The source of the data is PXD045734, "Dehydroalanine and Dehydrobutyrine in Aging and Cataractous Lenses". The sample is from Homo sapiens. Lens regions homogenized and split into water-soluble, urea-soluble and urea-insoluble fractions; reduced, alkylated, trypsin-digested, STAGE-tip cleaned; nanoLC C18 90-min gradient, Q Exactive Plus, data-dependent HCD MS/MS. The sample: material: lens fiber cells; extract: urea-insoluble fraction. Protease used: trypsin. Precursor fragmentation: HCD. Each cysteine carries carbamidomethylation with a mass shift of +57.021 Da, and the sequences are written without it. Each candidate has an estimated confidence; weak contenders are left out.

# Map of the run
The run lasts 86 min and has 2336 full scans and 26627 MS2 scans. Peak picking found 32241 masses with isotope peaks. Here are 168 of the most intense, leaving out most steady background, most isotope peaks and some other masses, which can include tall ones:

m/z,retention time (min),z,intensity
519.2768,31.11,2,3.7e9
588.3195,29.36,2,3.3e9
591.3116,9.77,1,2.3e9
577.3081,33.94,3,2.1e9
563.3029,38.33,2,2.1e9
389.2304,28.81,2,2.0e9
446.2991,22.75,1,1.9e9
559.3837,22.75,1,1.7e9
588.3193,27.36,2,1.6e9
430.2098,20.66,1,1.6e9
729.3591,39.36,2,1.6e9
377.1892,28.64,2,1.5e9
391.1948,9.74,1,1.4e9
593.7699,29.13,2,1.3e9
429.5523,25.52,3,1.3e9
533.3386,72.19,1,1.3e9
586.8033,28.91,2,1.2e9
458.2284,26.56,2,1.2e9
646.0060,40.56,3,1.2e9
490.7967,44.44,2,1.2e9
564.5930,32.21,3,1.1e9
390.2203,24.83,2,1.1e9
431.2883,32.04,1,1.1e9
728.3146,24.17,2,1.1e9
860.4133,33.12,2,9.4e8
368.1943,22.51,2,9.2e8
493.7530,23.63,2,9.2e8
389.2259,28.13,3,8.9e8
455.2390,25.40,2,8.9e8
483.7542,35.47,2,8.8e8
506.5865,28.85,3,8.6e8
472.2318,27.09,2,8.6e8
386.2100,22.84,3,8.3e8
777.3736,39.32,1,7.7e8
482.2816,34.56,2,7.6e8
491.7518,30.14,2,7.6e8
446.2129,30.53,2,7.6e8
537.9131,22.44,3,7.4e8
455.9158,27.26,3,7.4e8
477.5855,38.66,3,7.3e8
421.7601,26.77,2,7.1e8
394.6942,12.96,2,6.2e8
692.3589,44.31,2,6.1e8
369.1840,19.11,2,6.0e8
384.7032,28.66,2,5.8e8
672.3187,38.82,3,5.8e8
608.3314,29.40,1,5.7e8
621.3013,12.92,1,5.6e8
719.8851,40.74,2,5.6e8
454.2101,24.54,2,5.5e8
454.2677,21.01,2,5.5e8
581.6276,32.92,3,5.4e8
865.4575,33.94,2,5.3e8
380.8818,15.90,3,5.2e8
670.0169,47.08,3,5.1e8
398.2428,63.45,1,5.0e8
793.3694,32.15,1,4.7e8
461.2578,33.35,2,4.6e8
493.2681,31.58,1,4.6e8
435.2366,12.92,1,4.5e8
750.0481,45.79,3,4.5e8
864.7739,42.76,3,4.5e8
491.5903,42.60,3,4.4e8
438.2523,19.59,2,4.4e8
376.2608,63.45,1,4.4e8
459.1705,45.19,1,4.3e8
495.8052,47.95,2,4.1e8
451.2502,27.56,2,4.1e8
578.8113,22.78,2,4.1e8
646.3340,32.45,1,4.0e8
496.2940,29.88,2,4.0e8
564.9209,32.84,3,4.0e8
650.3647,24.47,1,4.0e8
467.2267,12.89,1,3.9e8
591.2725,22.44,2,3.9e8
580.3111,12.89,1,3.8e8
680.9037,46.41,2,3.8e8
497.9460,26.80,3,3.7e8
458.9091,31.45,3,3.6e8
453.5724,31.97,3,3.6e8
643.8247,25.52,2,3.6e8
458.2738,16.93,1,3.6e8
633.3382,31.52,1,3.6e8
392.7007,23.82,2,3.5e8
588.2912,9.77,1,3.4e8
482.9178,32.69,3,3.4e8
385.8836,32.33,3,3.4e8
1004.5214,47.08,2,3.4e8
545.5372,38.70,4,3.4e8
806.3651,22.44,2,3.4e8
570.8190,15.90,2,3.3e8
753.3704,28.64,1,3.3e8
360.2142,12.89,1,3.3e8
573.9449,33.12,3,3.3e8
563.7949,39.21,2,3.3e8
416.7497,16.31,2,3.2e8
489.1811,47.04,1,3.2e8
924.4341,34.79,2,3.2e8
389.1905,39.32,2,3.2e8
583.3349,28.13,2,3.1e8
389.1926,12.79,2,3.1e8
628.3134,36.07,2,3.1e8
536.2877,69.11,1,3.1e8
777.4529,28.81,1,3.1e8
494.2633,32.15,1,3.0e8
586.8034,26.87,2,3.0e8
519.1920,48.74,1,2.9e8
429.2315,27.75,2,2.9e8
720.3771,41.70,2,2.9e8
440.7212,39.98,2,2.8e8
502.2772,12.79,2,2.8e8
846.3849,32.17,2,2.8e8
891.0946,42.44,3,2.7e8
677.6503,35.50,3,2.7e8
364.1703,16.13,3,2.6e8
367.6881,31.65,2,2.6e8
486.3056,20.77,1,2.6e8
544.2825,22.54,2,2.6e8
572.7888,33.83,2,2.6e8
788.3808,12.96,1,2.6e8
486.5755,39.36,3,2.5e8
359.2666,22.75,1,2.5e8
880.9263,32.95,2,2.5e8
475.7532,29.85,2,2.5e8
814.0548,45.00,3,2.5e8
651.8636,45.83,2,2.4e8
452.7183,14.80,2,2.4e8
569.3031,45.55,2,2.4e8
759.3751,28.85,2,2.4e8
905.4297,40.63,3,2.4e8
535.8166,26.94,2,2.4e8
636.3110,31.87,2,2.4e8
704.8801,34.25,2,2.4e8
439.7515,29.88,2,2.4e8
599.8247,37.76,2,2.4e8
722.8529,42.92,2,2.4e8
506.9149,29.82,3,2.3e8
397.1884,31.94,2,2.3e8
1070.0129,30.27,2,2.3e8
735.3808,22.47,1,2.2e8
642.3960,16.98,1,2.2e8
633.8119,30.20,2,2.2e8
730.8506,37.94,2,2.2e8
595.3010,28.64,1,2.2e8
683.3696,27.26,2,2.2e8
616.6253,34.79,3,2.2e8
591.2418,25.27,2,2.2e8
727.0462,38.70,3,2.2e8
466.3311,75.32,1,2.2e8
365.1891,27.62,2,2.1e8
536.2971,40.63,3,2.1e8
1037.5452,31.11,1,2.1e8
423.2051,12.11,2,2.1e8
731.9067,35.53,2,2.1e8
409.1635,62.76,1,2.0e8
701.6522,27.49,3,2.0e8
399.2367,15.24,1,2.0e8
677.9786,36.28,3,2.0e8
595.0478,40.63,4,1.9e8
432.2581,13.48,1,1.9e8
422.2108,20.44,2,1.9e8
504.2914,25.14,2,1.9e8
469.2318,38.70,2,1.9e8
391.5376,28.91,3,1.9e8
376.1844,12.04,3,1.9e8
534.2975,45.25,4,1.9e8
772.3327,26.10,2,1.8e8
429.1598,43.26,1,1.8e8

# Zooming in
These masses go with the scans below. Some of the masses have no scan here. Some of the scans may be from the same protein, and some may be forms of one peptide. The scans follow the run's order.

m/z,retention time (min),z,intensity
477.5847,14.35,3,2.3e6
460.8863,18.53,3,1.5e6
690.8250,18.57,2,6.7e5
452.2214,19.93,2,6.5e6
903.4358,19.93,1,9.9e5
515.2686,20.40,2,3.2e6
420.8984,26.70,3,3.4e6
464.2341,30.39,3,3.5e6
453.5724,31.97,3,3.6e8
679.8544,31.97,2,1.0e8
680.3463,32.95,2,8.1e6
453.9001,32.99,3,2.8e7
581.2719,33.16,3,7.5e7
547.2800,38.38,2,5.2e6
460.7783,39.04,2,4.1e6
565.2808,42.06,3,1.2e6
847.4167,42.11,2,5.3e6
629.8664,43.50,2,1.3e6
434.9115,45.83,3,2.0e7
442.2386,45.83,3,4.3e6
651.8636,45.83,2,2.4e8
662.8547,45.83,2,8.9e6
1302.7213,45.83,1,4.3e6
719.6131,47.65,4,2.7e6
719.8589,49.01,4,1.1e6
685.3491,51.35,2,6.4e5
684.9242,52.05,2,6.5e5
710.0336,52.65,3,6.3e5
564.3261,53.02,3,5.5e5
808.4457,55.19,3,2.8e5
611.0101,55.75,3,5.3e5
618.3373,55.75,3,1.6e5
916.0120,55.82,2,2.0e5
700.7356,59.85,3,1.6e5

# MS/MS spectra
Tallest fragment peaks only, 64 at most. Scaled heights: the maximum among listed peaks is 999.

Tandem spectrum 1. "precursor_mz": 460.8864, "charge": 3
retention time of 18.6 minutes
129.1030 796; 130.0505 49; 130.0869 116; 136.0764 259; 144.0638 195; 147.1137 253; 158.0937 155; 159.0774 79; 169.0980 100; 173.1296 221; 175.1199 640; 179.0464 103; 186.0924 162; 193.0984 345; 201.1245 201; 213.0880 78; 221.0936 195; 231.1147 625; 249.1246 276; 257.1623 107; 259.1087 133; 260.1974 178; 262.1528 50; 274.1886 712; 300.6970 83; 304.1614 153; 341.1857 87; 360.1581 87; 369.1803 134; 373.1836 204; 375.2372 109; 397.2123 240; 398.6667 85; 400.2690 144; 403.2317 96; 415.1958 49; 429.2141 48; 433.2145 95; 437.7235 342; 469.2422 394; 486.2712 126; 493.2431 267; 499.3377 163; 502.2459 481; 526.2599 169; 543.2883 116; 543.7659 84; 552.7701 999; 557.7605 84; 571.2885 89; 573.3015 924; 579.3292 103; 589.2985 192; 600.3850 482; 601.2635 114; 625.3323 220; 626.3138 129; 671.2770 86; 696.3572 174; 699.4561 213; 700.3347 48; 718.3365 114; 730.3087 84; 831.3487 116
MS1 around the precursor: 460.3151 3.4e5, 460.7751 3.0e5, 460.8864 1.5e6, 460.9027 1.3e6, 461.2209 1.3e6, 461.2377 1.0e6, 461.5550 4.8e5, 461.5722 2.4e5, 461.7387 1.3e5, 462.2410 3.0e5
Possible peptides:
1. EFTEREQ(deam)GEVR (confidence 0.98)
Protein: Ubiquitin carboxyl-terminal hydrolase isozyme L1 (UCHL1, P09936)
Fragment annotation:
552.7701  y9++
274.1886  y2
175.1199  y1
502.2459  y8++
437.7235  y7++
249.1246  a2
493.2431  y8-H2O++
589.2985  y5
158.0937  y1-NH3
259.1087  b2-H2O
718.3365  y6
257.1623  y2-NH3
403.2317  y3
571.2885  y5-H2O
360.1581  b3-H2O
543.7659  y9-H2O++
415.1958  internal ERE
700.3347  y6-H2O
429.2141  y7-NH3++

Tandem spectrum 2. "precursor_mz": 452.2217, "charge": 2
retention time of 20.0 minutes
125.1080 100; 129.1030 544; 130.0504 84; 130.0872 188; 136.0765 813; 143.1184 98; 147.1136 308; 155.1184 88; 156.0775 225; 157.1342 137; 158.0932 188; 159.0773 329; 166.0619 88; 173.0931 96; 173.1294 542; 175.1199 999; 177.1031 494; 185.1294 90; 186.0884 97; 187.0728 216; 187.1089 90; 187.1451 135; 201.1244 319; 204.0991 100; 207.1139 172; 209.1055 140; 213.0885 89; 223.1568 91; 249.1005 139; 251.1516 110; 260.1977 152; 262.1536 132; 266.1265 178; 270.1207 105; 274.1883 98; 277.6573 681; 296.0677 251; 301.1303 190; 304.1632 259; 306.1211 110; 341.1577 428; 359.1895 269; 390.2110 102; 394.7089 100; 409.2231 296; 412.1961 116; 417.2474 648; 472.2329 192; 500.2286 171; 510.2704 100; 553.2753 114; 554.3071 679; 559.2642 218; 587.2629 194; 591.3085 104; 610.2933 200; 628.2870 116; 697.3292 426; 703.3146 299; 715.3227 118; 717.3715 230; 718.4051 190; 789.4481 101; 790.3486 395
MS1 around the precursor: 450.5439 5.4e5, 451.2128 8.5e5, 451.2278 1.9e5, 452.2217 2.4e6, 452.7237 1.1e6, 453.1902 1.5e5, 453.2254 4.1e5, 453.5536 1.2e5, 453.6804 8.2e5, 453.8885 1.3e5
Possible peptides:
1. LSGSFAHQG (confidence 0.99)
Protein: Lens fiber membrane intrinsic protein (LIM2, P55344)
Fragment annotation:
173.1294  a2
341.1577  y3
790.3486  y8
201.1244  b2
703.3146  y7
559.2642  y5
187.0728  y2-NH3
628.2870  y6-H2O
412.1961  y4
204.0991  y2
186.0884  y2-H2O

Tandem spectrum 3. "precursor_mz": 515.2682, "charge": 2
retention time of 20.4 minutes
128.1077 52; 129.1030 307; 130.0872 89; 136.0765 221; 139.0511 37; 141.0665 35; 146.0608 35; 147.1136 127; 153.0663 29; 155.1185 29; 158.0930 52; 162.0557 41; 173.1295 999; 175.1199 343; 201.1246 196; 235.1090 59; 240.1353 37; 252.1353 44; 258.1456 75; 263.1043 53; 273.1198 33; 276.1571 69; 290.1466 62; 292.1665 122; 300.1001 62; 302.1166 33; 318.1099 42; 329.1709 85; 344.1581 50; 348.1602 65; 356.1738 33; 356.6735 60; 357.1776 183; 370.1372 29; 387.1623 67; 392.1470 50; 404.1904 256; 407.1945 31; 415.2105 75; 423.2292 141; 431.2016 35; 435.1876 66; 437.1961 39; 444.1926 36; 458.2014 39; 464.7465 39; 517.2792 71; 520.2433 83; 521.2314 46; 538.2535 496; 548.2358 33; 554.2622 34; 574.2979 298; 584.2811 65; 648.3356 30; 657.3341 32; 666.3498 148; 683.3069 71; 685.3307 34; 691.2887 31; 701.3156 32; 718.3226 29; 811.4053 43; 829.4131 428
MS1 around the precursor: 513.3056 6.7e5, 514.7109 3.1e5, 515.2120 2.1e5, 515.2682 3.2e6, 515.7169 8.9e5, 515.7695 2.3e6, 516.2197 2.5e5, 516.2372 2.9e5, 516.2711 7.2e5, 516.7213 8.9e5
Possible peptides:
1. TVYKN(deam)FEK (confidence 0.99)
Protein: Neuronal cell adhesion molecule (NRCAM, Q92823)
Fragment annotation:
173.1295  a2
538.2535  y4
829.4131  y6
129.1030  y1-H2O
136.0765  imm Y
201.1246  b2
666.3498  y5
423.2292  y3
147.1136  y1
292.1665  internal YK
130.0872  y1-NH3
520.2433  y4-H2O
415.2105  y6++
258.1456  y2-H2O
276.1571  y2
235.1090  internal N(deam)F-CO
263.1043  internal N(deam)F
392.1470  internal N(deam)FE
521.2314  y4-NH3
811.4053  y6-H2O
464.7465  y7++
554.2622  internal YKN(deam)F
407.1945  internal YKN(deam)
648.3356  y5-H2O

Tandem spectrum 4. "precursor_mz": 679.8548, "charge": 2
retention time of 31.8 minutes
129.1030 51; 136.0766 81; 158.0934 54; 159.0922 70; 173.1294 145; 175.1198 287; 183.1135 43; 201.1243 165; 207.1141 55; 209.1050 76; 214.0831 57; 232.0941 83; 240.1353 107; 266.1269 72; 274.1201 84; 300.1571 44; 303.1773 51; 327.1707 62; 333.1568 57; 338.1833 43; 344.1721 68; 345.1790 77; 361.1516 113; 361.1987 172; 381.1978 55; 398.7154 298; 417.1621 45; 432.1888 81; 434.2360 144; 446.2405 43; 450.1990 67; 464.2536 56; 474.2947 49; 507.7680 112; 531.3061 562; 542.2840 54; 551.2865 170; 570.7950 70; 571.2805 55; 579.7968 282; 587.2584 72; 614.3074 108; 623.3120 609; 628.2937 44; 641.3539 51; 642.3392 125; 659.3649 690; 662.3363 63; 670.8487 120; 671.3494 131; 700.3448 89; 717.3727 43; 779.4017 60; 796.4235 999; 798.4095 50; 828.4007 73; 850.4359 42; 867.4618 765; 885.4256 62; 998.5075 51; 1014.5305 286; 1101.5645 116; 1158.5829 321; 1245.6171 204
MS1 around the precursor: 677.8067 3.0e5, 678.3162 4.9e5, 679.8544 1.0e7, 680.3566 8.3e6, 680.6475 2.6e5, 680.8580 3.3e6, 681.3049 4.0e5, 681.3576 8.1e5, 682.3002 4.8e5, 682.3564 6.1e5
Against scan 2, this peptide measures about 455.27 Da heavier. Recurring here: scan 2's b2. Shifted by that mass: that scan's y2 to 659.3649 (y5 here), y3 to 796.4235 (y6 here), y4 to 867.4618 (y7 here), y5 to 1014.5305 (y8 here), y7 to 1158.5829 (y10 here).
Possible peptides:
1. LSGSFAHQGLWR (confidence 0.99)
Protein: Lens fiber membrane intrinsic protein (LIM2, P55344)
Fragment annotation:
796.4235  y6
867.4618  y7
659.3649  y5
623.3120  y11++
531.3061  y4
1158.5829  y10
398.7154  y6++
175.1198  y1
1014.5305  y8
579.7968  y10++
1245.6171  y11
361.1987  y2
551.2865  y9++
201.1243  b2
173.1294  a2
434.2360  y7++
671.3494  precursor-H2O++ M+1
642.3392  y5-NH3
670.8487  precursor-H2O++
1101.5645  y9
507.7680  y8++
614.3074  y11-H2O++
240.1353  b3-H2O
700.3448  b7
232.0941  internal SGS
345.1790  b4
209.1050  internal AH
828.4007  b8
266.1269  internal HQ
570.7950  y10-H2O++
159.0922  imm W
344.1721  y2-NH3
327.1707  b4-H2O
885.4256  b9
779.4017  y6-NH3
214.0831  internal SGS-H2O
571.2805  y10-NH3++
542.2840  y9-H2O++
158.0934  y1-NH3
998.5075  b10
183.1135  b2-H2O
850.4359  y7-NH3

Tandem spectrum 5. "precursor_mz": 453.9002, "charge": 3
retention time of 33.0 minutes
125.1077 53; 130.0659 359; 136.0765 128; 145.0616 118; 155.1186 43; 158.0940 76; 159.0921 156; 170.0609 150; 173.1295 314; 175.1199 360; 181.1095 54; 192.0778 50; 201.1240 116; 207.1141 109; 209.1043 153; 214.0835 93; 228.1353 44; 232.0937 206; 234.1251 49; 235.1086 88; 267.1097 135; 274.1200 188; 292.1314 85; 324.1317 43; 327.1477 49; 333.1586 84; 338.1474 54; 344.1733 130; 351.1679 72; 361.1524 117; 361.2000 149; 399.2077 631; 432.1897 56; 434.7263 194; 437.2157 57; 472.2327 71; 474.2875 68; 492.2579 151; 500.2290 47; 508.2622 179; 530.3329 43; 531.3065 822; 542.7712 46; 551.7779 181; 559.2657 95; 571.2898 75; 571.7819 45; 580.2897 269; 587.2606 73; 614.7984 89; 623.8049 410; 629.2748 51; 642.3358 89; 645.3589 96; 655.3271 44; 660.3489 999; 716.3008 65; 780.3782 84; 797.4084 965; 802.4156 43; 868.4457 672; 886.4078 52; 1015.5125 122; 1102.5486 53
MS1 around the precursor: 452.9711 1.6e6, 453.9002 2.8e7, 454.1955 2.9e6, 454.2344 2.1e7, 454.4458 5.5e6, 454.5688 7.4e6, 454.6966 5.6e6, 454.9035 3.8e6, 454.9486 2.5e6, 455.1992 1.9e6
Relative to scan 4, the neutral mass is about 0.98 Da heavier. The peaks in common include scan 4's b2, y1, y2 and y4. Moved by the same mass, divided by the ion's charge: that scan's b9 to 886.4078, y5 to 660.3489, y6 to 797.4084, y6++ to 399.2077, y7 to 868.4457.
Possible peptides:
1. LSGSFAHQ(deam)GLWR (confidence 0.99)
Protein: Lens fiber membrane intrinsic protein (LIM2, P55344)
Fragment annotation:
660.3489  y5
797.4084  y6
531.3065  y4
868.4457  y7
399.2077  y6++
623.8049  y11++
175.1199  y1
173.1295  a2
580.2897  y10++
232.0937  internal SGS
434.7263  y7++
274.1200  internal GSF-H2O
551.7779  y9++
508.2622  y8++
159.0921  imm W
209.1043  internal AH
361.2000  y2
267.1097  internal HQ(deam)
344.1733  y2-NH3
1015.5125  y8
145.0616  internal SG
201.1240  b2
207.1141  internal SF-CO
214.0835  internal SGS-H2O
614.7984  y11-H2O++
235.1086  internal SF
292.1314  internal GSF
780.3782  y6-NH3
158.0940  y1-NH3
474.2875  y3
437.2157  internal HQ(deam)GL
181.1095  internal AH-CO
338.1474  internal AHQ(deam)
1102.5486  y9
886.4078  b9
542.7712  y9-H2O++
324.1317  internal HQ(deam)G

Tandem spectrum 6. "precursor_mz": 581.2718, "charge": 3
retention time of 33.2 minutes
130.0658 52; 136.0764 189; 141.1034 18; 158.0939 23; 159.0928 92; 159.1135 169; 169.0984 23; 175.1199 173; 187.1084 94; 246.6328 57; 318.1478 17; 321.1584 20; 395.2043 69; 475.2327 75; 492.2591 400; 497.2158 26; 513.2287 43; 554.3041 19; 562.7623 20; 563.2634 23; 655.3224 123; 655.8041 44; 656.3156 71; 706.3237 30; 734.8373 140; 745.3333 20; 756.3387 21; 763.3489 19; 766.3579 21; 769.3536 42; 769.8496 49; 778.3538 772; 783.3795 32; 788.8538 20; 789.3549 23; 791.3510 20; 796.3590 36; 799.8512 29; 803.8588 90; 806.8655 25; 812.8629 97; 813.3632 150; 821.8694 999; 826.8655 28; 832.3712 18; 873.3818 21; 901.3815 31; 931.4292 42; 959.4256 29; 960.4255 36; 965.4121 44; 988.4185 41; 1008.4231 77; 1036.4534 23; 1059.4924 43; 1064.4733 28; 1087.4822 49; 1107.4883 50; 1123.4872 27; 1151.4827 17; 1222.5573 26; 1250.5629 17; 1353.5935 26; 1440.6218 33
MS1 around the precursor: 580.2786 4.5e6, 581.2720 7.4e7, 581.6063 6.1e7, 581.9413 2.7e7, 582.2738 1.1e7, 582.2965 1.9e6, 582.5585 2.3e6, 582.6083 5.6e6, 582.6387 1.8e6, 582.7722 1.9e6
Possible peptides: no reliable match

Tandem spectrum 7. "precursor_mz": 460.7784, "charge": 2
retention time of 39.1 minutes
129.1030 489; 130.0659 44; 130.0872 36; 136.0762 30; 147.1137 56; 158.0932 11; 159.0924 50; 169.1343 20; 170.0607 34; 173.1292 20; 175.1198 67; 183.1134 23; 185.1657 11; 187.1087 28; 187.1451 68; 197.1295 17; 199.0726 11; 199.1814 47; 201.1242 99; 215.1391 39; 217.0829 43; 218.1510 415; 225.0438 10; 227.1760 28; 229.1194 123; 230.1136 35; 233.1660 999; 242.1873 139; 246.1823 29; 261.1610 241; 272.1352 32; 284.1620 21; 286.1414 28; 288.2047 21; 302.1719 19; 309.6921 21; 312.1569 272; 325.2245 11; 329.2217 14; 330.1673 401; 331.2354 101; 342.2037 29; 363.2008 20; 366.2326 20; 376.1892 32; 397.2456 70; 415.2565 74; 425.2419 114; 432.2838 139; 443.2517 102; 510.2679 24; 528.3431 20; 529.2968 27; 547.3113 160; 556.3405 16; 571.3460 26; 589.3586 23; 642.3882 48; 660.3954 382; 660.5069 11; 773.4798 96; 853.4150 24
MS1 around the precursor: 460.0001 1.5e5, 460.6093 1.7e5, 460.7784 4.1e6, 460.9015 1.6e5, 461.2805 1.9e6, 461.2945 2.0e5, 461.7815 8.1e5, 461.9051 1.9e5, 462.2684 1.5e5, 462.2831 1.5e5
Possible peptides:
1. FLLDTLKA (confidence 0.99)
Protein: Bifunctional epoxide hydrolase 2 (EPHX2, P34913)
Fragment annotation:
233.1660  a2
218.1510  y2
330.1673  internal LDT
660.3954  y6
312.1569  internal LDT-H2O
261.1610  b2
547.3113  y5
432.2838  y4
242.1873  internal LK
229.1194  internal LD
443.2517  internal LLDT
331.2354  y3
201.1242  y2-NH3
773.4798  y7
415.2565  y4-NH3
187.1451  internal TL-CO
642.3882  y6-H2O
199.1814  internal LL-CO
217.0829  internal DT
215.1391  internal TL
342.2037  internal LLD
227.1760  internal LL
529.2968  y5-H2O
197.1295  internal TL-H2O
199.0726  internal DT-H2O

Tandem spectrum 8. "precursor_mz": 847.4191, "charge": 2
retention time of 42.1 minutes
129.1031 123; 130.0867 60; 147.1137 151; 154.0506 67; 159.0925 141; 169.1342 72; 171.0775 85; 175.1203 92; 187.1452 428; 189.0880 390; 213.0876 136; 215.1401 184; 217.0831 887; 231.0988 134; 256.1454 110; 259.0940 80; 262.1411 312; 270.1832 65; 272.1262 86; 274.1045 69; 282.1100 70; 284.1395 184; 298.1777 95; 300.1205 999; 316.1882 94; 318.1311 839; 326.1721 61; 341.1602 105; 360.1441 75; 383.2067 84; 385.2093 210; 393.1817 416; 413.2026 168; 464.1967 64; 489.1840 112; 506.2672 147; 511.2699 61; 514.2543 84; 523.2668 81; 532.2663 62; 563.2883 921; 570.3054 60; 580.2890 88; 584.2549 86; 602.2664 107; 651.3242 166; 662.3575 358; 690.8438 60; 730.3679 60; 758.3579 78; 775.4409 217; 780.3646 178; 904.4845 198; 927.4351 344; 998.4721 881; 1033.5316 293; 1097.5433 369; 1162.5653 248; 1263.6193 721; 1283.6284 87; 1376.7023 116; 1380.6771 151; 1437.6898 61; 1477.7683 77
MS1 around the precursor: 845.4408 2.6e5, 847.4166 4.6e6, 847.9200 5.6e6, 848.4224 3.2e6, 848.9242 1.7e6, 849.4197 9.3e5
Possible peptides:
1. SETITEEELVGLMN(deam)K (confidence 0.99)
Protein: Carbonyl reductase [NADPH] 1 (CBR1, P16152)
Fragment annotation:
300.1205  b3-H2O
563.2883  y5
217.0831  b2
318.1311  b3
1263.6193  y11
187.1452  internal TI-CO
393.1817  y3
189.0880  a2
662.3575  y6
262.1411  y2
1033.5316  y9
1162.5653  y10
775.4409  y7
904.4845  y8
215.1401  internal TI
413.2026  b4-H2O
147.1137  y1
506.2672  y4
213.0876  internal ET-H2O
231.0988  internal ET
129.1031  y1-H2O
1376.7023  y12
489.1840  internal TEEE
298.1777  internal TIT-H2O
316.1882  internal TIT
514.2543  b5-H2O
259.0940  internal EE
360.1441  internal TEE
270.1832  internal LVG
532.2663  b5
130.0867  y1-NH3
730.3679  y13-H2O++

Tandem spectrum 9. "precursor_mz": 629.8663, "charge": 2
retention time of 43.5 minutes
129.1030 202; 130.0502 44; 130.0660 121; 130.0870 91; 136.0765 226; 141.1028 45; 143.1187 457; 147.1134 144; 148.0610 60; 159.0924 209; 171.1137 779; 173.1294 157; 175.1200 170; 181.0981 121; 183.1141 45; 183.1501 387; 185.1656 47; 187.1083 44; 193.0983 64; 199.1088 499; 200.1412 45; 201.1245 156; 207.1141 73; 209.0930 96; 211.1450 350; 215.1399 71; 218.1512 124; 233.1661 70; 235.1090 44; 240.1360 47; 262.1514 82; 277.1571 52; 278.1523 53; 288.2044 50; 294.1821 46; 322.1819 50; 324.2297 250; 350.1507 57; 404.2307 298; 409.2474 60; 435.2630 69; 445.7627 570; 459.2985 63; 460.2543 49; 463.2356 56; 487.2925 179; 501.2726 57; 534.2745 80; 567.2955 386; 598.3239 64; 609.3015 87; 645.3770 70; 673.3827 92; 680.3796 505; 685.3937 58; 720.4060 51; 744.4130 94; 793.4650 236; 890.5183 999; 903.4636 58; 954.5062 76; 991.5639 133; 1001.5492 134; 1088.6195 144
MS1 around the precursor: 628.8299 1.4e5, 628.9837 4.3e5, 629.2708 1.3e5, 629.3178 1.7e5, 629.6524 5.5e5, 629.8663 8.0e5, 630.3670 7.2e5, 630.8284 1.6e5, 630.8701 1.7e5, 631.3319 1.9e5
Possible peptides:
1. GLPTPIIYWAK (confidence 0.99)
Protein: Neuronal cell adhesion molecule (NRCAM, Q92823)
Fragment annotation:
890.5183  y7
171.1137  b2
445.7627  y7++
680.3796  y5
199.1088  internal PT
143.1187  a2
183.1501  internal LP-CO
567.2955  y4
211.1450  internal LP
404.2307  y3
324.2297  internal PII
793.4650  y6
136.0765  imm Y
159.0924  imm W
129.1030  y1-H2O
487.2925  internal PIIY
201.1245  y2-NH3
147.1134  y1
1088.6195  y9
991.5639  y8
218.1512  y2
181.0981  internal PT-H2O
744.4130  internal PIIYWA
130.0870  y1-NH3
534.2745  internal IYWA
409.2474  internal LPTP
685.3937  internal PTPIIY
350.1507  internal YW
463.2356  internal IYW
277.1571  internal IY
200.1412  y2-H2O

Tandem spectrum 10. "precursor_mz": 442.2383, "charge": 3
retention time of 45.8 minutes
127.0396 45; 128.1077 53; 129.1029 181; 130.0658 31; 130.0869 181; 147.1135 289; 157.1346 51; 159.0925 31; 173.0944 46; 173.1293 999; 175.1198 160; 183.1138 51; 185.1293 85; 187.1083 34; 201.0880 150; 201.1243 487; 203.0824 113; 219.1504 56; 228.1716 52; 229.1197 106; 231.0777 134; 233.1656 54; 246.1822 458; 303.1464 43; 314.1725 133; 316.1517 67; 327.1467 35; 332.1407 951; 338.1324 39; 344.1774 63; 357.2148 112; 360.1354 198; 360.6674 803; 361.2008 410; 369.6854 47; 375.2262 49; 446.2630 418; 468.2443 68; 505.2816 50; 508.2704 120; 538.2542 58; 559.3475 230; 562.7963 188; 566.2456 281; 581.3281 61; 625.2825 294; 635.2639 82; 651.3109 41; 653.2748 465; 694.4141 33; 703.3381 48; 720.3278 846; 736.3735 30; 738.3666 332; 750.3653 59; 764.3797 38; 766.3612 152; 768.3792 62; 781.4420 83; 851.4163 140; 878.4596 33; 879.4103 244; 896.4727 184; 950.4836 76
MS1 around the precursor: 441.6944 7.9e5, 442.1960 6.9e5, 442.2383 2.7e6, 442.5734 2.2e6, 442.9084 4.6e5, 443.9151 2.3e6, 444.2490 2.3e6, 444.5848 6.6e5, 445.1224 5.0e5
Possible peptides:
1. SLDLDSIIAEVK, carrying a sodium ion in place of a proton (+21.982 Da) at an undetermined site (confidence 0.90)
Protein: Keratin, type II cytoskeletal 1 (KRT1, P04264) (or a close relative), a common contaminant
Fragment annotation:
173.1293  a2
201.1243  b2
653.2748  b6
246.1822  y2
446.2630  y4
738.3666  a7
625.2825  a6
147.1135  y1
566.2456  b5
559.3475  y5
562.7963  y10++
896.4727  y8
129.1029  y1-H2O
130.0869  y1-NH3
766.3612  b7
201.0880  internal AE
314.1725  internal IAE
357.2148  y3-H2O
229.1197  internal LD
185.1293  internal IA
635.2639  b6-H2O
950.4836  b9
316.1517  b3
538.2542  a5
228.1716  y2-H2O
157.1346  internal IA-CO
183.1138  b2-H2O
505.2816  y9++
375.2262  y3
173.0944  internal AE-CO
338.1324  internal LD(na)S
878.4596  y8-H2O

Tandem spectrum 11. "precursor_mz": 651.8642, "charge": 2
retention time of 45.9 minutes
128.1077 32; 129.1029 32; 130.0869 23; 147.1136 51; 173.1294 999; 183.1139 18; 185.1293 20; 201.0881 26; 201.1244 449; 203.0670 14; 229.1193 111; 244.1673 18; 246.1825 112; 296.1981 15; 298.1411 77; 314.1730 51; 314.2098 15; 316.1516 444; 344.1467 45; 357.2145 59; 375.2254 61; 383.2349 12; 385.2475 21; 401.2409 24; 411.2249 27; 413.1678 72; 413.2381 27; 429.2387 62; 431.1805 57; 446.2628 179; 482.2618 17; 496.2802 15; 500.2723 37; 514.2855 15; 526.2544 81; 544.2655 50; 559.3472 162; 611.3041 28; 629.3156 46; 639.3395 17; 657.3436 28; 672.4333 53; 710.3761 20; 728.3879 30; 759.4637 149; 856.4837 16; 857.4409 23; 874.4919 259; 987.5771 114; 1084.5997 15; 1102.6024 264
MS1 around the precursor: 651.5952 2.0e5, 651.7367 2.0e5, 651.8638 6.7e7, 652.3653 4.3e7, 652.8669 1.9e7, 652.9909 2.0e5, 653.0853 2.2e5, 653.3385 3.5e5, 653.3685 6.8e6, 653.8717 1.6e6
Compared with scan 10, the neutral mass is about 21.98 Da lighter. The peaks in common include scan 10's b2, b3, y1, y2, y3, y4 and y5. Shifted by that mass: that scan's b5 to 544.2655, y8 to 874.4919.
Possible peptides:
1. SLDLDSIIAEVK (confidence 0.99)
Protein: Keratin, type II cytoskeletal 1 (KRT1, P04264) (or a close relative), a common contaminant
Fragment annotation:
173.1294  a2
201.1244  b2
316.1516  b3
1102.6024  y10
874.4919  y8
446.2628  y4
559.3472  y5
759.4637  y7
987.5771  y9
246.1825  y2
229.1193  internal LD
526.2544  b5-H2O
298.1411  b3-H2O
429.2387  b4
375.2254  y3
357.2145  y3-H2O
431.1805  internal DLDS
672.4333  y6
147.1136  y1
314.1730  internal IAE
544.2655  b5
344.1467  internal DLD
129.1029  y1-H2O
411.2249  b4-H2O
413.2381  internal IAEV
201.0881  internal AE
401.2409  a4
130.0869  y1-NH3
385.2475  internal SIIA
185.1293  internal IA
183.1139  b2-H2O
856.4837  y8-H2O
1084.5997  y10-H2O
314.2098  internal SII
296.1981  internal SII-H2O
203.0670  internal DS

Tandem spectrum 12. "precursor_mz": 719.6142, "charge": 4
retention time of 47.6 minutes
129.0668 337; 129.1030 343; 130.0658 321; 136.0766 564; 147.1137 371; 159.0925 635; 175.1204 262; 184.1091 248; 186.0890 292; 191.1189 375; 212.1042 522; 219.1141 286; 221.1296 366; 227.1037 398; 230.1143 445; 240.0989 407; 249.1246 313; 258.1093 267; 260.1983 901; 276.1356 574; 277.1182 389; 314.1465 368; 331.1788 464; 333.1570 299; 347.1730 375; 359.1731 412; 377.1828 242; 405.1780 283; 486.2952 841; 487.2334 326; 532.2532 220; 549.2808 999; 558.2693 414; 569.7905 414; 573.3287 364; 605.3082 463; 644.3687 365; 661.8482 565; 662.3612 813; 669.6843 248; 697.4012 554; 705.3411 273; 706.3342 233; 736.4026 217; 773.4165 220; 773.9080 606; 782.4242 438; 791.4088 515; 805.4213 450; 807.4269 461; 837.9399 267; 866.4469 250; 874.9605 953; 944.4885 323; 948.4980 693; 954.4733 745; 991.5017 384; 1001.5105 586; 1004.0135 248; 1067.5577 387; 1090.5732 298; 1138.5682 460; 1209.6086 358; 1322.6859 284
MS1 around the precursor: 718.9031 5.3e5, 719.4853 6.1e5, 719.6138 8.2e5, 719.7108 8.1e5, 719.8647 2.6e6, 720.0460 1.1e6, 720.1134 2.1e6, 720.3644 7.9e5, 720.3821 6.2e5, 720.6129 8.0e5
Possible peptides:
1. AGTFQAFEQFGQQLLAHGHYASPEIK (confidence 0.99)
Protein: Spectrin alpha chain, non-erythrocytic 1 (SPTAN1, Q13813)
Fragment annotation:
874.9605  y16++
260.1983  y2
486.2952  y4
948.4980  y17++
773.9080  y14-NH3++
1001.5105  y9
276.1356  internal FQ
661.8482  y12++
136.0766  imm Y
212.1042  b3-H2O
605.3082  y11++
807.4269  y7
1138.5682  y10
230.1143  b3
782.4242  y14++
569.7905  y10++
558.2693  b6-H2O
359.1731  b4-H2O
240.0989  internal EQ-H2O
227.1037  internal PE
277.1182  internal FE
191.1189  internal AF-CO
347.1730  internal FQA
147.1137  y1
314.1465  internal GQQ
221.1296  internal TF-CO
644.3687  y6
573.3287  y5
1209.6086  y11
129.1030  y1-H2O
129.0668  b2
487.2334  b5-H2O
944.4885  y8
249.1246  internal TF
333.1570  internal QFG
186.0890  internal GQ
219.1141  internal AF
1322.6859  y12
405.1780  internal FEQ
705.3411  b7-H2O
258.1093  internal EQ
837.9399  y15-NH3++
866.4469  y16-NH3++
1004.0135  y18-NH3++
377.1828  b4
773.4165  y14-H2O++

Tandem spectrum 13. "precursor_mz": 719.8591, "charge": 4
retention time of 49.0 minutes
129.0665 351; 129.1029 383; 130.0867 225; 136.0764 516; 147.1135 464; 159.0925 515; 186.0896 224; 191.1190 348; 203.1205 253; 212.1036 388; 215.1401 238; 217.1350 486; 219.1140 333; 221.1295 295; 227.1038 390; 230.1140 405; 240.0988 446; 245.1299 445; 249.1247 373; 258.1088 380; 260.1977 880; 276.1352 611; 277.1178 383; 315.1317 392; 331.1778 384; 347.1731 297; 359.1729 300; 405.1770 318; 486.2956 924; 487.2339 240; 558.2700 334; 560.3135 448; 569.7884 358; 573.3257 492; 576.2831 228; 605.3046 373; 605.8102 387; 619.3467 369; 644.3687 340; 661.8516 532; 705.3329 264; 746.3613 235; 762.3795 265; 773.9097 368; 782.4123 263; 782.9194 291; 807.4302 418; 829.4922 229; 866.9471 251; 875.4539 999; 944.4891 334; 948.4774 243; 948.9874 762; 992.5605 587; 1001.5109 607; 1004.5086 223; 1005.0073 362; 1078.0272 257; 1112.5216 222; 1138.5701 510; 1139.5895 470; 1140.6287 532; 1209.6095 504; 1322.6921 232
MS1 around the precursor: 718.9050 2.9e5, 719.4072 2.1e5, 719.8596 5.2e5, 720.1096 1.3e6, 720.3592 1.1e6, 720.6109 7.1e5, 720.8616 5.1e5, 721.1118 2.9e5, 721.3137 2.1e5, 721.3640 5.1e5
Relative to scan 12, this peptide measures about 0.98 Da heavier. Recurring here: scan 12's y8, y9, y10, y10++, y11, y11++, y12 and y12++. Moved by the same mass, divided by the ion's charge: that scan's y14++ to 782.9194, y16++ to 875.4539, y17++ to 948.9874.
Possible peptides:
1. AGTFQAFEQFGQQ(deam)LLAHGHYASPEIK (confidence 0.55)
2. AGTFQAFEQFGQ(deam)QLLAHGHYASPEIK (confidence 0.40)
Protein: Spectrin alpha chain, non-erythrocytic 1 (SPTAN1, Q13813)
Fragment annotation, taking the likeliest candidate:
875.4539  y16++
486.2956  y4
260.1977  y2
948.9874  y17++
276.1352  internal FQ
1001.5109  y9
661.8516  y12++
136.0764  imm Y
1138.5701  y10
1209.6095  y11
573.3257  y5
147.1135  y1
240.0988  internal EQ-H2O
807.4302  y7
230.1140  b3
315.1317  internal GQQ(deam)
227.1038  internal PE
212.1036  b3-H2O
605.8102  y11++ M+1
277.1178  internal FE
129.1029  y1-H2O
258.1088  internal EQ
249.1247  internal TF
605.3046  y11++
773.9097  y14-H2O++
1005.0073  y18-NH3++ M+1
569.7884  y10++
129.0665  b2
191.1190  internal AF-CO
644.3687  y6
558.2700  b6-H2O
944.4891  y8
219.1140  internal AF
405.1770  internal FEQ
359.1729  b4-H2O
347.1731  internal FQA
221.1295  internal TF-CO
782.9194  y14++
705.3329  b7-H2O
866.9471  y16-NH3++
487.2339  b5-H2O
1322.6921  y12
576.2831  b6
130.0867  y1-NH3
186.0896  internal GQ
1004.5086  y18-NH3++

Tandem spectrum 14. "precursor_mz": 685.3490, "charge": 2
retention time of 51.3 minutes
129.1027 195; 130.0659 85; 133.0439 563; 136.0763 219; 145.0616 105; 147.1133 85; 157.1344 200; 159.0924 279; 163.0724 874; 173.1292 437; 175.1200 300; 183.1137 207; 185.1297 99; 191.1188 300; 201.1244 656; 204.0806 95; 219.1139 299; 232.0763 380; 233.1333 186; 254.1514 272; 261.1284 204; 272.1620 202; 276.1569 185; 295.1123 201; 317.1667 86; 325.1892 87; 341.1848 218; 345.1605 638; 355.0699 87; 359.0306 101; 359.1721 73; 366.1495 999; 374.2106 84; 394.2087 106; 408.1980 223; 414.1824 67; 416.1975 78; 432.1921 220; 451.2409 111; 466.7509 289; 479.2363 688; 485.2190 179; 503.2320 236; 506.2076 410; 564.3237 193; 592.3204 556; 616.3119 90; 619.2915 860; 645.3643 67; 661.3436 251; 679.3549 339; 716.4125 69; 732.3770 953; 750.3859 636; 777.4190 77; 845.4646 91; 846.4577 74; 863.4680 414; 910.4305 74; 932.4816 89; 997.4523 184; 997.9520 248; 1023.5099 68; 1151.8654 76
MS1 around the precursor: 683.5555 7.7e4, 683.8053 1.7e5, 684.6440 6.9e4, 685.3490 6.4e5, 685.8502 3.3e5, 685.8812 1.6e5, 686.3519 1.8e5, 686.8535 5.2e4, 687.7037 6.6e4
Possible peptides:
1. AFM(ox)ILSALCAISG (confidence 0.99)
Protein: Lens fiber membrane intrinsic protein (LIM2, P55344)
Fragment annotation:
366.1495  b3
732.3770  b7-H2O
163.0724  y2
479.2363  b4
345.1605  internal ALC
750.3859  b7
133.0439  imm C(cam)
592.3204  b5
863.4680  b8
679.3549  b6
191.1188  a2
219.1139  b2
254.1514  internal LSA-H2O
661.3436  b6-H2O
408.1980  internal FM(ox)I
432.1921  internal SALC
272.1620  internal LSA
564.3237  a5
276.1569  y3
451.2409  a4
145.0616  y2-H2O
845.4646  b8-H2O
374.2106  internal M(ox)IL
416.1975  internal ALCA
1023.5099  b9

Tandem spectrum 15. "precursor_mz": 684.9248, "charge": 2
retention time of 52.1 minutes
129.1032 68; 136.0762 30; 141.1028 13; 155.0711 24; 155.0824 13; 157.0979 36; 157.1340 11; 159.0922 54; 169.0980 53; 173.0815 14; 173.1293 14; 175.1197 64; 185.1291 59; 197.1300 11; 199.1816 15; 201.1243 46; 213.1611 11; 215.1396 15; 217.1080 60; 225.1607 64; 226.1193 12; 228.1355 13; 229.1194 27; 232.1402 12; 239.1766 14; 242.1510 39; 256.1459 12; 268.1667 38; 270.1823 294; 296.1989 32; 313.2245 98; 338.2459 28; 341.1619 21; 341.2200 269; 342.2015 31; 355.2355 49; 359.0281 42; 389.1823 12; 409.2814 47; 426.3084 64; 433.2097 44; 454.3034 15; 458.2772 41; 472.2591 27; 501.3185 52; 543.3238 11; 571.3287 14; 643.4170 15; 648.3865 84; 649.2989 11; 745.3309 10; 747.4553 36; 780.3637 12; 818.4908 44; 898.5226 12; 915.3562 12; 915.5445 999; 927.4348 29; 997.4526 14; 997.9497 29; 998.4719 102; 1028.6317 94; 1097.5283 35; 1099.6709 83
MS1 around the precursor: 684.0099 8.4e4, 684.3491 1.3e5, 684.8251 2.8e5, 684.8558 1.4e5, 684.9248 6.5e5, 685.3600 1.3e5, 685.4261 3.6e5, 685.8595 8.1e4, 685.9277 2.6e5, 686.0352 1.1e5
Possible peptides:
1. GVLALPAVFGVLGR (confidence 0.99)
Protein: Bifunctional epoxide hydrolase 2 (EPHX2, P34913)
Fragment annotation:
915.5445  y9
270.1823  b3
341.2200  b4
313.2245  a4
1028.6317  y10
648.3865  y6
1099.6709  y11
129.1032  a2
426.3084  a5
175.1197  y1
185.1291  internal LA
169.0980  internal PA
501.3185  y5
818.4908  y8
458.2772  y9++
268.1667  internal PAV
157.0979  b2
747.4553  y7
472.2591  internal PAVFG
454.3034  b5
571.3287  internal PAVFGV
141.1028  internal PA-CO
898.5226  y9-NH3
232.1402  y2
157.1340  internal LA-CO
213.1611  internal VL

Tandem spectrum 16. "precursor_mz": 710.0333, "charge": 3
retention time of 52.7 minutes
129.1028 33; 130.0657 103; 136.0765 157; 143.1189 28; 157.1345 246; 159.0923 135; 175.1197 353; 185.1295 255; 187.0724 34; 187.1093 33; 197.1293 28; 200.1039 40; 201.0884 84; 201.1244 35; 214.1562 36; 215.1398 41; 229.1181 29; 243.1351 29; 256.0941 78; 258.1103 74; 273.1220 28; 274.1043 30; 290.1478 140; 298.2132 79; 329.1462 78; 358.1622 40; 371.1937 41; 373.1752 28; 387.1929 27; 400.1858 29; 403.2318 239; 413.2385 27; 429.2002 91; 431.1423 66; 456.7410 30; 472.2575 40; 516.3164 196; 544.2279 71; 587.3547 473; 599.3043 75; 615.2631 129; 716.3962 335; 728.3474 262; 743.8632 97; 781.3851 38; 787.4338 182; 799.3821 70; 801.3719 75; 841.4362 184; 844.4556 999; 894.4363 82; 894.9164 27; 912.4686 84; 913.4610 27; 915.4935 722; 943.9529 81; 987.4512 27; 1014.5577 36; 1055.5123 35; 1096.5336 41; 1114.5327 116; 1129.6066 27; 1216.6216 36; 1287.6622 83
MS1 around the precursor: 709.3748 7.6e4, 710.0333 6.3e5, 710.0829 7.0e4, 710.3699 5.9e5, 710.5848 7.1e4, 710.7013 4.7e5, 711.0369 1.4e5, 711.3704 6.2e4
Possible peptides:
1. ALIN(deam)ADELASDVAGAEALLDR (confidence 0.99)
Protein: Spectrin alpha chain, non-erythrocytic 1 (SPTAN1, Q13813)
Fragment annotation:
844.4556  y8
915.4935  y9
587.3547  y5
175.1197  y1
716.3962  y6
728.3474  b7
185.1295  b2
157.1345  a2
403.2318  y3
516.3164  y4
841.4362  b8
787.4338  y7
290.1478  y2
1114.5327  b11
429.2002  internal ADEL
912.4686  b9
201.0884  internal AE
1287.6622  y13
298.2132  b3
329.1462  internal AGAE
256.0941  internal ASD-H2O
599.3043  b6
258.1103  internal GAE
431.1423  internal N(deam)ADE
215.1398  internal EL-CO
1096.5336  b11-H2O
358.1622  internal DEL
200.1039  internal AGA
1216.6216  y12
1014.5577  y10
201.1244  internal IN(deam)-CO
187.0724  internal N(deam)A
274.1043  internal ASD
229.1181  internal IN(deam)
243.1351  internal EL
373.1752  internal ASDV
273.1220  y2-NH3
413.2385  b4

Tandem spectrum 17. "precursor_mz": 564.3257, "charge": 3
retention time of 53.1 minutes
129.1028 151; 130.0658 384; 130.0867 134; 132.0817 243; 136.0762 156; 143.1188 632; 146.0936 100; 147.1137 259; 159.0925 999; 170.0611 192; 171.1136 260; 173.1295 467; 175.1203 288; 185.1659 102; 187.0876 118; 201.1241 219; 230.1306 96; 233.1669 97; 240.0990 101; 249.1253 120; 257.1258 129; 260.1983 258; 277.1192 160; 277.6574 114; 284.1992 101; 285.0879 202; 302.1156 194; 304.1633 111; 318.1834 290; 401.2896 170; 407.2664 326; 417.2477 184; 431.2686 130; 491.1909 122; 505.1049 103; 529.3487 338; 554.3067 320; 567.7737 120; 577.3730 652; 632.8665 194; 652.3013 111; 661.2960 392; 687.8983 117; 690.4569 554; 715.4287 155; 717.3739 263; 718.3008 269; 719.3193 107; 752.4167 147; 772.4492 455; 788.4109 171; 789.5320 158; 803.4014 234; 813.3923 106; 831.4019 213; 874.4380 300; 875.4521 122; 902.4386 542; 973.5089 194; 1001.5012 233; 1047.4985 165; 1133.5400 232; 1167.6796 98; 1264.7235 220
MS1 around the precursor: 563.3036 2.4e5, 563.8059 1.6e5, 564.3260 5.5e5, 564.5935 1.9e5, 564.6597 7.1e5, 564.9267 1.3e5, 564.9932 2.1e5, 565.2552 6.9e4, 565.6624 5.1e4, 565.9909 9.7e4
Possible peptides:
1. AVQQPDGLAVLGIFLK plus a sodium ion in place of a proton (+21.982 Da), site not determined (confidence 0.90)
Protein: Carbonic anhydrase 2 (CA2, P00918)
Fragment annotation:
577.3730  y5
143.1188  a2
690.4569  y6
902.4386  b9
661.2960  b6
407.2664  y3
874.4380  a9
318.1834  internal GIF
171.1136  b2
147.1137  y1
260.1983  y2
803.4014  a8
1001.5012  b10
1264.7235  y12
831.4019  b8
973.5089  a10
632.8665  y12++
789.5320  y7
129.1028  y1-H2O
752.4167  y14-NH3++
130.0867  y1-NH3
431.2686  internal LGIF
491.1909  internal QQPD(na)
687.8983  y13-H2O++
813.3923  b8-H2O
284.1992  internal LAV
1167.6796  y11

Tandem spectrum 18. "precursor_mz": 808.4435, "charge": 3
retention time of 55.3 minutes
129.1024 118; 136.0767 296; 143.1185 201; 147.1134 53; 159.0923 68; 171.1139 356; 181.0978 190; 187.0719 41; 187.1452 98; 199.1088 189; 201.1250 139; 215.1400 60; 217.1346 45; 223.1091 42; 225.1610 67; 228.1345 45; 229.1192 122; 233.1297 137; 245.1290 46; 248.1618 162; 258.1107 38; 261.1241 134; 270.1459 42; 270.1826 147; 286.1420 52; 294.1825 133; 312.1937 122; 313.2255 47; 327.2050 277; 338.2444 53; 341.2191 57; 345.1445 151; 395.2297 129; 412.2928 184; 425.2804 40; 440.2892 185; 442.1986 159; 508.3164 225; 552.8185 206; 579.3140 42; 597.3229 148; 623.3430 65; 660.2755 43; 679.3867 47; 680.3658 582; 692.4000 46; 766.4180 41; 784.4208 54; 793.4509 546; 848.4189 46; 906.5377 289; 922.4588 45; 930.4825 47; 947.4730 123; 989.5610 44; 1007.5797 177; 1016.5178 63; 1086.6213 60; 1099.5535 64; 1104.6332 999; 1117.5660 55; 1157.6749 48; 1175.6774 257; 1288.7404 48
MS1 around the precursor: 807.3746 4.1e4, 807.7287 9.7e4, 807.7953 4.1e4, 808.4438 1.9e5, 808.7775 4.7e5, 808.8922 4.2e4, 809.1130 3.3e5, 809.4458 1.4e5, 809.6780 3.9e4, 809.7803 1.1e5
Possible peptides:
1. GLVGIGEASYSTIAPTIIGDLFTK (confidence 0.99)
Protein: Sphingosine-1-phosphate transporter SPNS2 (SPNS2, Q8IVW8)
Fragment annotation:
1104.6332  y10
680.3658  y6
793.4509  y7
171.1139  b2
136.0767  imm Y
906.5377  y8
327.2050  b4
1175.6774  y11
508.3164  y4
552.8185  y10++
143.1185  a2
181.0978  internal PT-H2O
199.1088  internal PT
440.2892  b5
412.2928  a5
1007.5797  y9
248.1618  y2
345.1445  internal GEAS
597.3229  internal PTIIGD
270.1826  b3
201.1250  internal DL-CO
294.1825  internal PTI-H2O
395.2297  y3
229.1192  internal DL
312.1937  internal PTI
129.1024  y1-H2O
187.1452  internal TI-CO
623.3430  y5
1016.5178  b11-H2O
1086.6213  y10-H2O
215.1400  internal TI
1117.5660  b12-H2O
784.4208  b9
147.1134  y1
286.1420  internal IGD
1157.6749  y11-H2O
679.3867  b8-H2O
228.1345  internal GIG
989.5610  y9-H2O
270.1459  internal APT
766.4180  b9-H2O
187.0719  internal GE
425.2804  internal PTII
258.1107  internal GEA

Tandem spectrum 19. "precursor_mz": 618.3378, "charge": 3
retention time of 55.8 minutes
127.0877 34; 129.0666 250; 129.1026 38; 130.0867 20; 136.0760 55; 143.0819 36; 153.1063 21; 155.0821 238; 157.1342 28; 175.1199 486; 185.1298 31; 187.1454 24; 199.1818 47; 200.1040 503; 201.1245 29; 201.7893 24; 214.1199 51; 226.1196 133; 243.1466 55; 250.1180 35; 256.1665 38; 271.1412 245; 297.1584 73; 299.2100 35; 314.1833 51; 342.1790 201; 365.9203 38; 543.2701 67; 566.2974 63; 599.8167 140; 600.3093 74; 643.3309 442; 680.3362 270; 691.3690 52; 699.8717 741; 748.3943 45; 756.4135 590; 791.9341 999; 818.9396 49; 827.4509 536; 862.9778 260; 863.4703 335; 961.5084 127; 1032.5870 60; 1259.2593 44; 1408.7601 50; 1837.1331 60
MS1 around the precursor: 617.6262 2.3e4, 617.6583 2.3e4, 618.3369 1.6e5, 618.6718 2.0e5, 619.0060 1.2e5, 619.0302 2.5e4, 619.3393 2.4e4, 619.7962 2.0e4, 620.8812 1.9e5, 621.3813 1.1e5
Possible peptides: unidentified

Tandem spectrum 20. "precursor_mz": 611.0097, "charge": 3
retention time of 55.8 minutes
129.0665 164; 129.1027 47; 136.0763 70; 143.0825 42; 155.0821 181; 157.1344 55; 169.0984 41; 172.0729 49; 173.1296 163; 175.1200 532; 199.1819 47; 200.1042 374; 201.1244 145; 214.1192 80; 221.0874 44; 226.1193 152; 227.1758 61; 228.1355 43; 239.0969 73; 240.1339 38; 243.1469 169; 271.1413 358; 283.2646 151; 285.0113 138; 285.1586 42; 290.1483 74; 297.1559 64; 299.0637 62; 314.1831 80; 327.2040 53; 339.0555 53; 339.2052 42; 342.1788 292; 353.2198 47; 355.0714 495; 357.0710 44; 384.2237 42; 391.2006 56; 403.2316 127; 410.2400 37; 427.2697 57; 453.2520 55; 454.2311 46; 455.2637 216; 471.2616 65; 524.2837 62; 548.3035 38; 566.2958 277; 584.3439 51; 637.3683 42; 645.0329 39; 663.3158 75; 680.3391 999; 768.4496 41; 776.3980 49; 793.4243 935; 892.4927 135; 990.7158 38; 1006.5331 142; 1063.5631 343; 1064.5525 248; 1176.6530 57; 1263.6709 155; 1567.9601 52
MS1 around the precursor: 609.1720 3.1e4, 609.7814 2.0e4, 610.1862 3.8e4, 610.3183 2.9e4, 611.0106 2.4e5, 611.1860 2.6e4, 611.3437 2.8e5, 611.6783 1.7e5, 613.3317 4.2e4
Possible peptides:
1. GAAAAILSLGNVLNYLDR (confidence 0.99)
Protein: Sphingosine-1-phosphate transporter SPNS2 (SPNS2, Q8IVW8)
Fragment annotation:
680.3391  y5
793.4243  y6
175.1200  y1
200.1042  b3
271.1413  b4
1063.5631  y9
342.1788  b5
566.2958  y4
455.2637  b6
243.1469  a4
129.0665  b2
173.1296  internal LS-CO
1263.6709  y11
201.1244  internal LS
1006.5331  y8
892.4927  y7
403.2316  y3
214.1192  internal NV
314.1831  a5
663.3158  y5-NH3
290.1483  y2
136.0763  imm Y
227.1758  internal IL
427.2697  a6
1176.6530  y10
391.2006  internal LNY
327.2040  internal NVL
172.0729  internal GN
776.3980  y6-NH3
199.1819  internal IL-CO
228.1355  internal LN
637.3683  b8-H2O
143.0825  internal AA
384.2237  internal LGNV
285.1586  internal LGN

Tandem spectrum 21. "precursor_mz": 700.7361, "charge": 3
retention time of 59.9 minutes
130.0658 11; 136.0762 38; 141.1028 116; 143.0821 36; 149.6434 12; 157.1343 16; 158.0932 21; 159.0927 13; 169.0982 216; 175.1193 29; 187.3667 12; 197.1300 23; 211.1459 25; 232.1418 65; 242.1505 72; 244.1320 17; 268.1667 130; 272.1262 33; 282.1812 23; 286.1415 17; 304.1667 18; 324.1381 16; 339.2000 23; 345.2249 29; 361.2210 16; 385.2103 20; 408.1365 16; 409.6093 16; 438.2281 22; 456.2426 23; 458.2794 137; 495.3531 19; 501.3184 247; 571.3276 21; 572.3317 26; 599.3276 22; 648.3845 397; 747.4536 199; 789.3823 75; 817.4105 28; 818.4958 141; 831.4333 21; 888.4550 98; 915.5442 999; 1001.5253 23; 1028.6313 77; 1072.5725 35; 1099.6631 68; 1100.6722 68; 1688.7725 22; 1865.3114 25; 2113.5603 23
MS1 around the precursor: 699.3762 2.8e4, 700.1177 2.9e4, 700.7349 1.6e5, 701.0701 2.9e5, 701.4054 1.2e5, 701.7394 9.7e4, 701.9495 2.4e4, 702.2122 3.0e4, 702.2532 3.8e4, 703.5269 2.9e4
Against scan 15, the neutral mass is about 731.35 Da heavier. The peaks in common include that scan's y5, y6, y7, y8, y9, y9++, y10 and y11. Shifted by that mass: scan 15's b2 to 888.4550 (b9 here), b3 to 1001.5253 (b10 here), b4 to 1072.5725 (b11 here).
Possible peptides:
1. AAVFDLDGVLALPAVFGVLGR (confidence 0.99)
Protein: Bifunctional epoxide hydrolase 2 (EPHX2, P34913)
Fragment annotation:
915.5442  y9
648.3845  y6
501.3184  y5
169.0982  internal PA
747.4536  y7
818.4958  y8
458.2794  y9++
268.1667  internal PAV
141.1028  internal PA-CO
888.4550  b9
1028.6313  y10
789.3823  b8
242.1505  b3
1100.6722  y11 M+1
1099.6631  y11
232.1418  y2
143.0821  b2
1072.5725  b11
272.1262  internal DGV
175.1193  y1
345.2249  y3
211.1459  internal LP
1001.5253  b10
282.1812  internal ALP
599.3276  b6-H2O
158.0932  y1-NH3
571.3276  internal PAVFGV
385.2103  internal LDGV
304.1667  internal VFG
286.1415  internal LDG

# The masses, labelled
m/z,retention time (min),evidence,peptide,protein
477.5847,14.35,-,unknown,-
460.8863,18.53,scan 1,EFTEREQ(deam)GEVR,UCHL1
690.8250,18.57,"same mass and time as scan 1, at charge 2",EFTEREQ(deam)GEVR,UCHL1
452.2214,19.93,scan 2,LSGSFAHQG,LIM2
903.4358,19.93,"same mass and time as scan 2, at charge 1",LSGSFAHQG,LIM2
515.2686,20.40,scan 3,TVYKN(deam)FEK,NRCAM
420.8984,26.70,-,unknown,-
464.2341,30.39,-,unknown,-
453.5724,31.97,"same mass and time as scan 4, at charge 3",LSGSFAHQGLWR,LIM2
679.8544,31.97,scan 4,LSGSFAHQGLWR,LIM2
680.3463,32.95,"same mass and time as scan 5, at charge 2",LSGSFAHQ(deam)GLWR,LIM2
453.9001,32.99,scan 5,LSGSFAHQ(deam)GLWR,LIM2
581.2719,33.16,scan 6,unknown,-
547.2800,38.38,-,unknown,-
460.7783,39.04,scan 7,FLLDTLKA,EPHX2
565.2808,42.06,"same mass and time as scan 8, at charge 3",SETITEEELVGLMN(deam)K,CBR1
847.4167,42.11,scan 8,SETITEEELVGLMN(deam)K,CBR1
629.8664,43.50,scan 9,GLPTPIIYWAK,NRCAM
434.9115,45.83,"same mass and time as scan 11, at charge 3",SLDLDSIIAEVK,"KRT1 (or a close relative), a contaminant"
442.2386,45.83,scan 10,SLDLDSIIAEVK + a sodium ion in place of a proton (+21.982 Da) (site open),"KRT1 (or a close relative), a contaminant"
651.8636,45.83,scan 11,SLDLDSIIAEVK,"KRT1 (or a close relative), a contaminant"
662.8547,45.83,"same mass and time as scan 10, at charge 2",SLDLDSIIAEVK with a sodium ion in place of a proton (+21.982 Da) (unlocalised),"KRT1 (or a close relative), a contaminant"
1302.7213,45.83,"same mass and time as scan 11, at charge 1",SLDLDSIIAEVK,"KRT1 (or a close relative), a contaminant"
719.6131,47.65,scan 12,AGTFQAFEQFGQQLLAHGHYASPEIK,SPTAN1
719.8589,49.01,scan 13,AGTFQAFEQFGQQ(deam)LLAHGHYASPEIK (site uncertain),SPTAN1
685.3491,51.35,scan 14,AFM(ox)ILSALCAISG,LIM2
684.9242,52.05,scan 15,GVLALPAVFGVLGR,EPHX2
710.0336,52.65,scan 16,ALIN(deam)ADELASDVAGAEALLDR,SPTAN1
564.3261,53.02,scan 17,"AVQQPDGLAVLGIFLK plus a sodium ion in place of a proton (+21.982 Da), site not determined",CA2
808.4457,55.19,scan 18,GLVGIGEASYSTIAPTIIGDLFTK,SPNS2
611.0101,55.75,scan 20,GAAAAILSLGNVLNYLDR,SPNS2
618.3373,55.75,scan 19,unknown,-
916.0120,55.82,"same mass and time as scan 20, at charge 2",GAAAAILSLGNVLNYLDR,SPNS2
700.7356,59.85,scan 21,AAVFDLDGVLALPAVFGVLGR,EPHX2

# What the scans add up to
- Scans 2, 4, 5 and 14: 3 peptides of Lens fiber membrane intrinsic protein (LIM2, P55344). These scans cover residues 33-44 and 66-78 of its 173 residues.
- Scans 3 and 9: 2 peptides of Neuronal cell adhesion molecule (NRCAM, Q92823). These scans cover residues 296-306 and 316-323 of its 1304 residues.
- Scans 7, 15 and 21: 3 peptides of Bifunctional epoxide hydrolase 2 (EPHX2, P34913). These scans cover residues 5-25 and 168-175 of its 555 residues.
- Scans 12, 13 and 16: 2 peptides of Spectrin alpha chain, non-erythrocytic 1 (SPTAN1, Q13813). These scans cover residues 382-402 and 1392-1417 of its 2472 residues.
- Scans 18 and 20: 2 peptides of Sphingosine-1-phosphate transporter SPNS2 (SPNS2, Q8IVW8). These scans cover residues 102-119 and 201-224 of its 549 residues.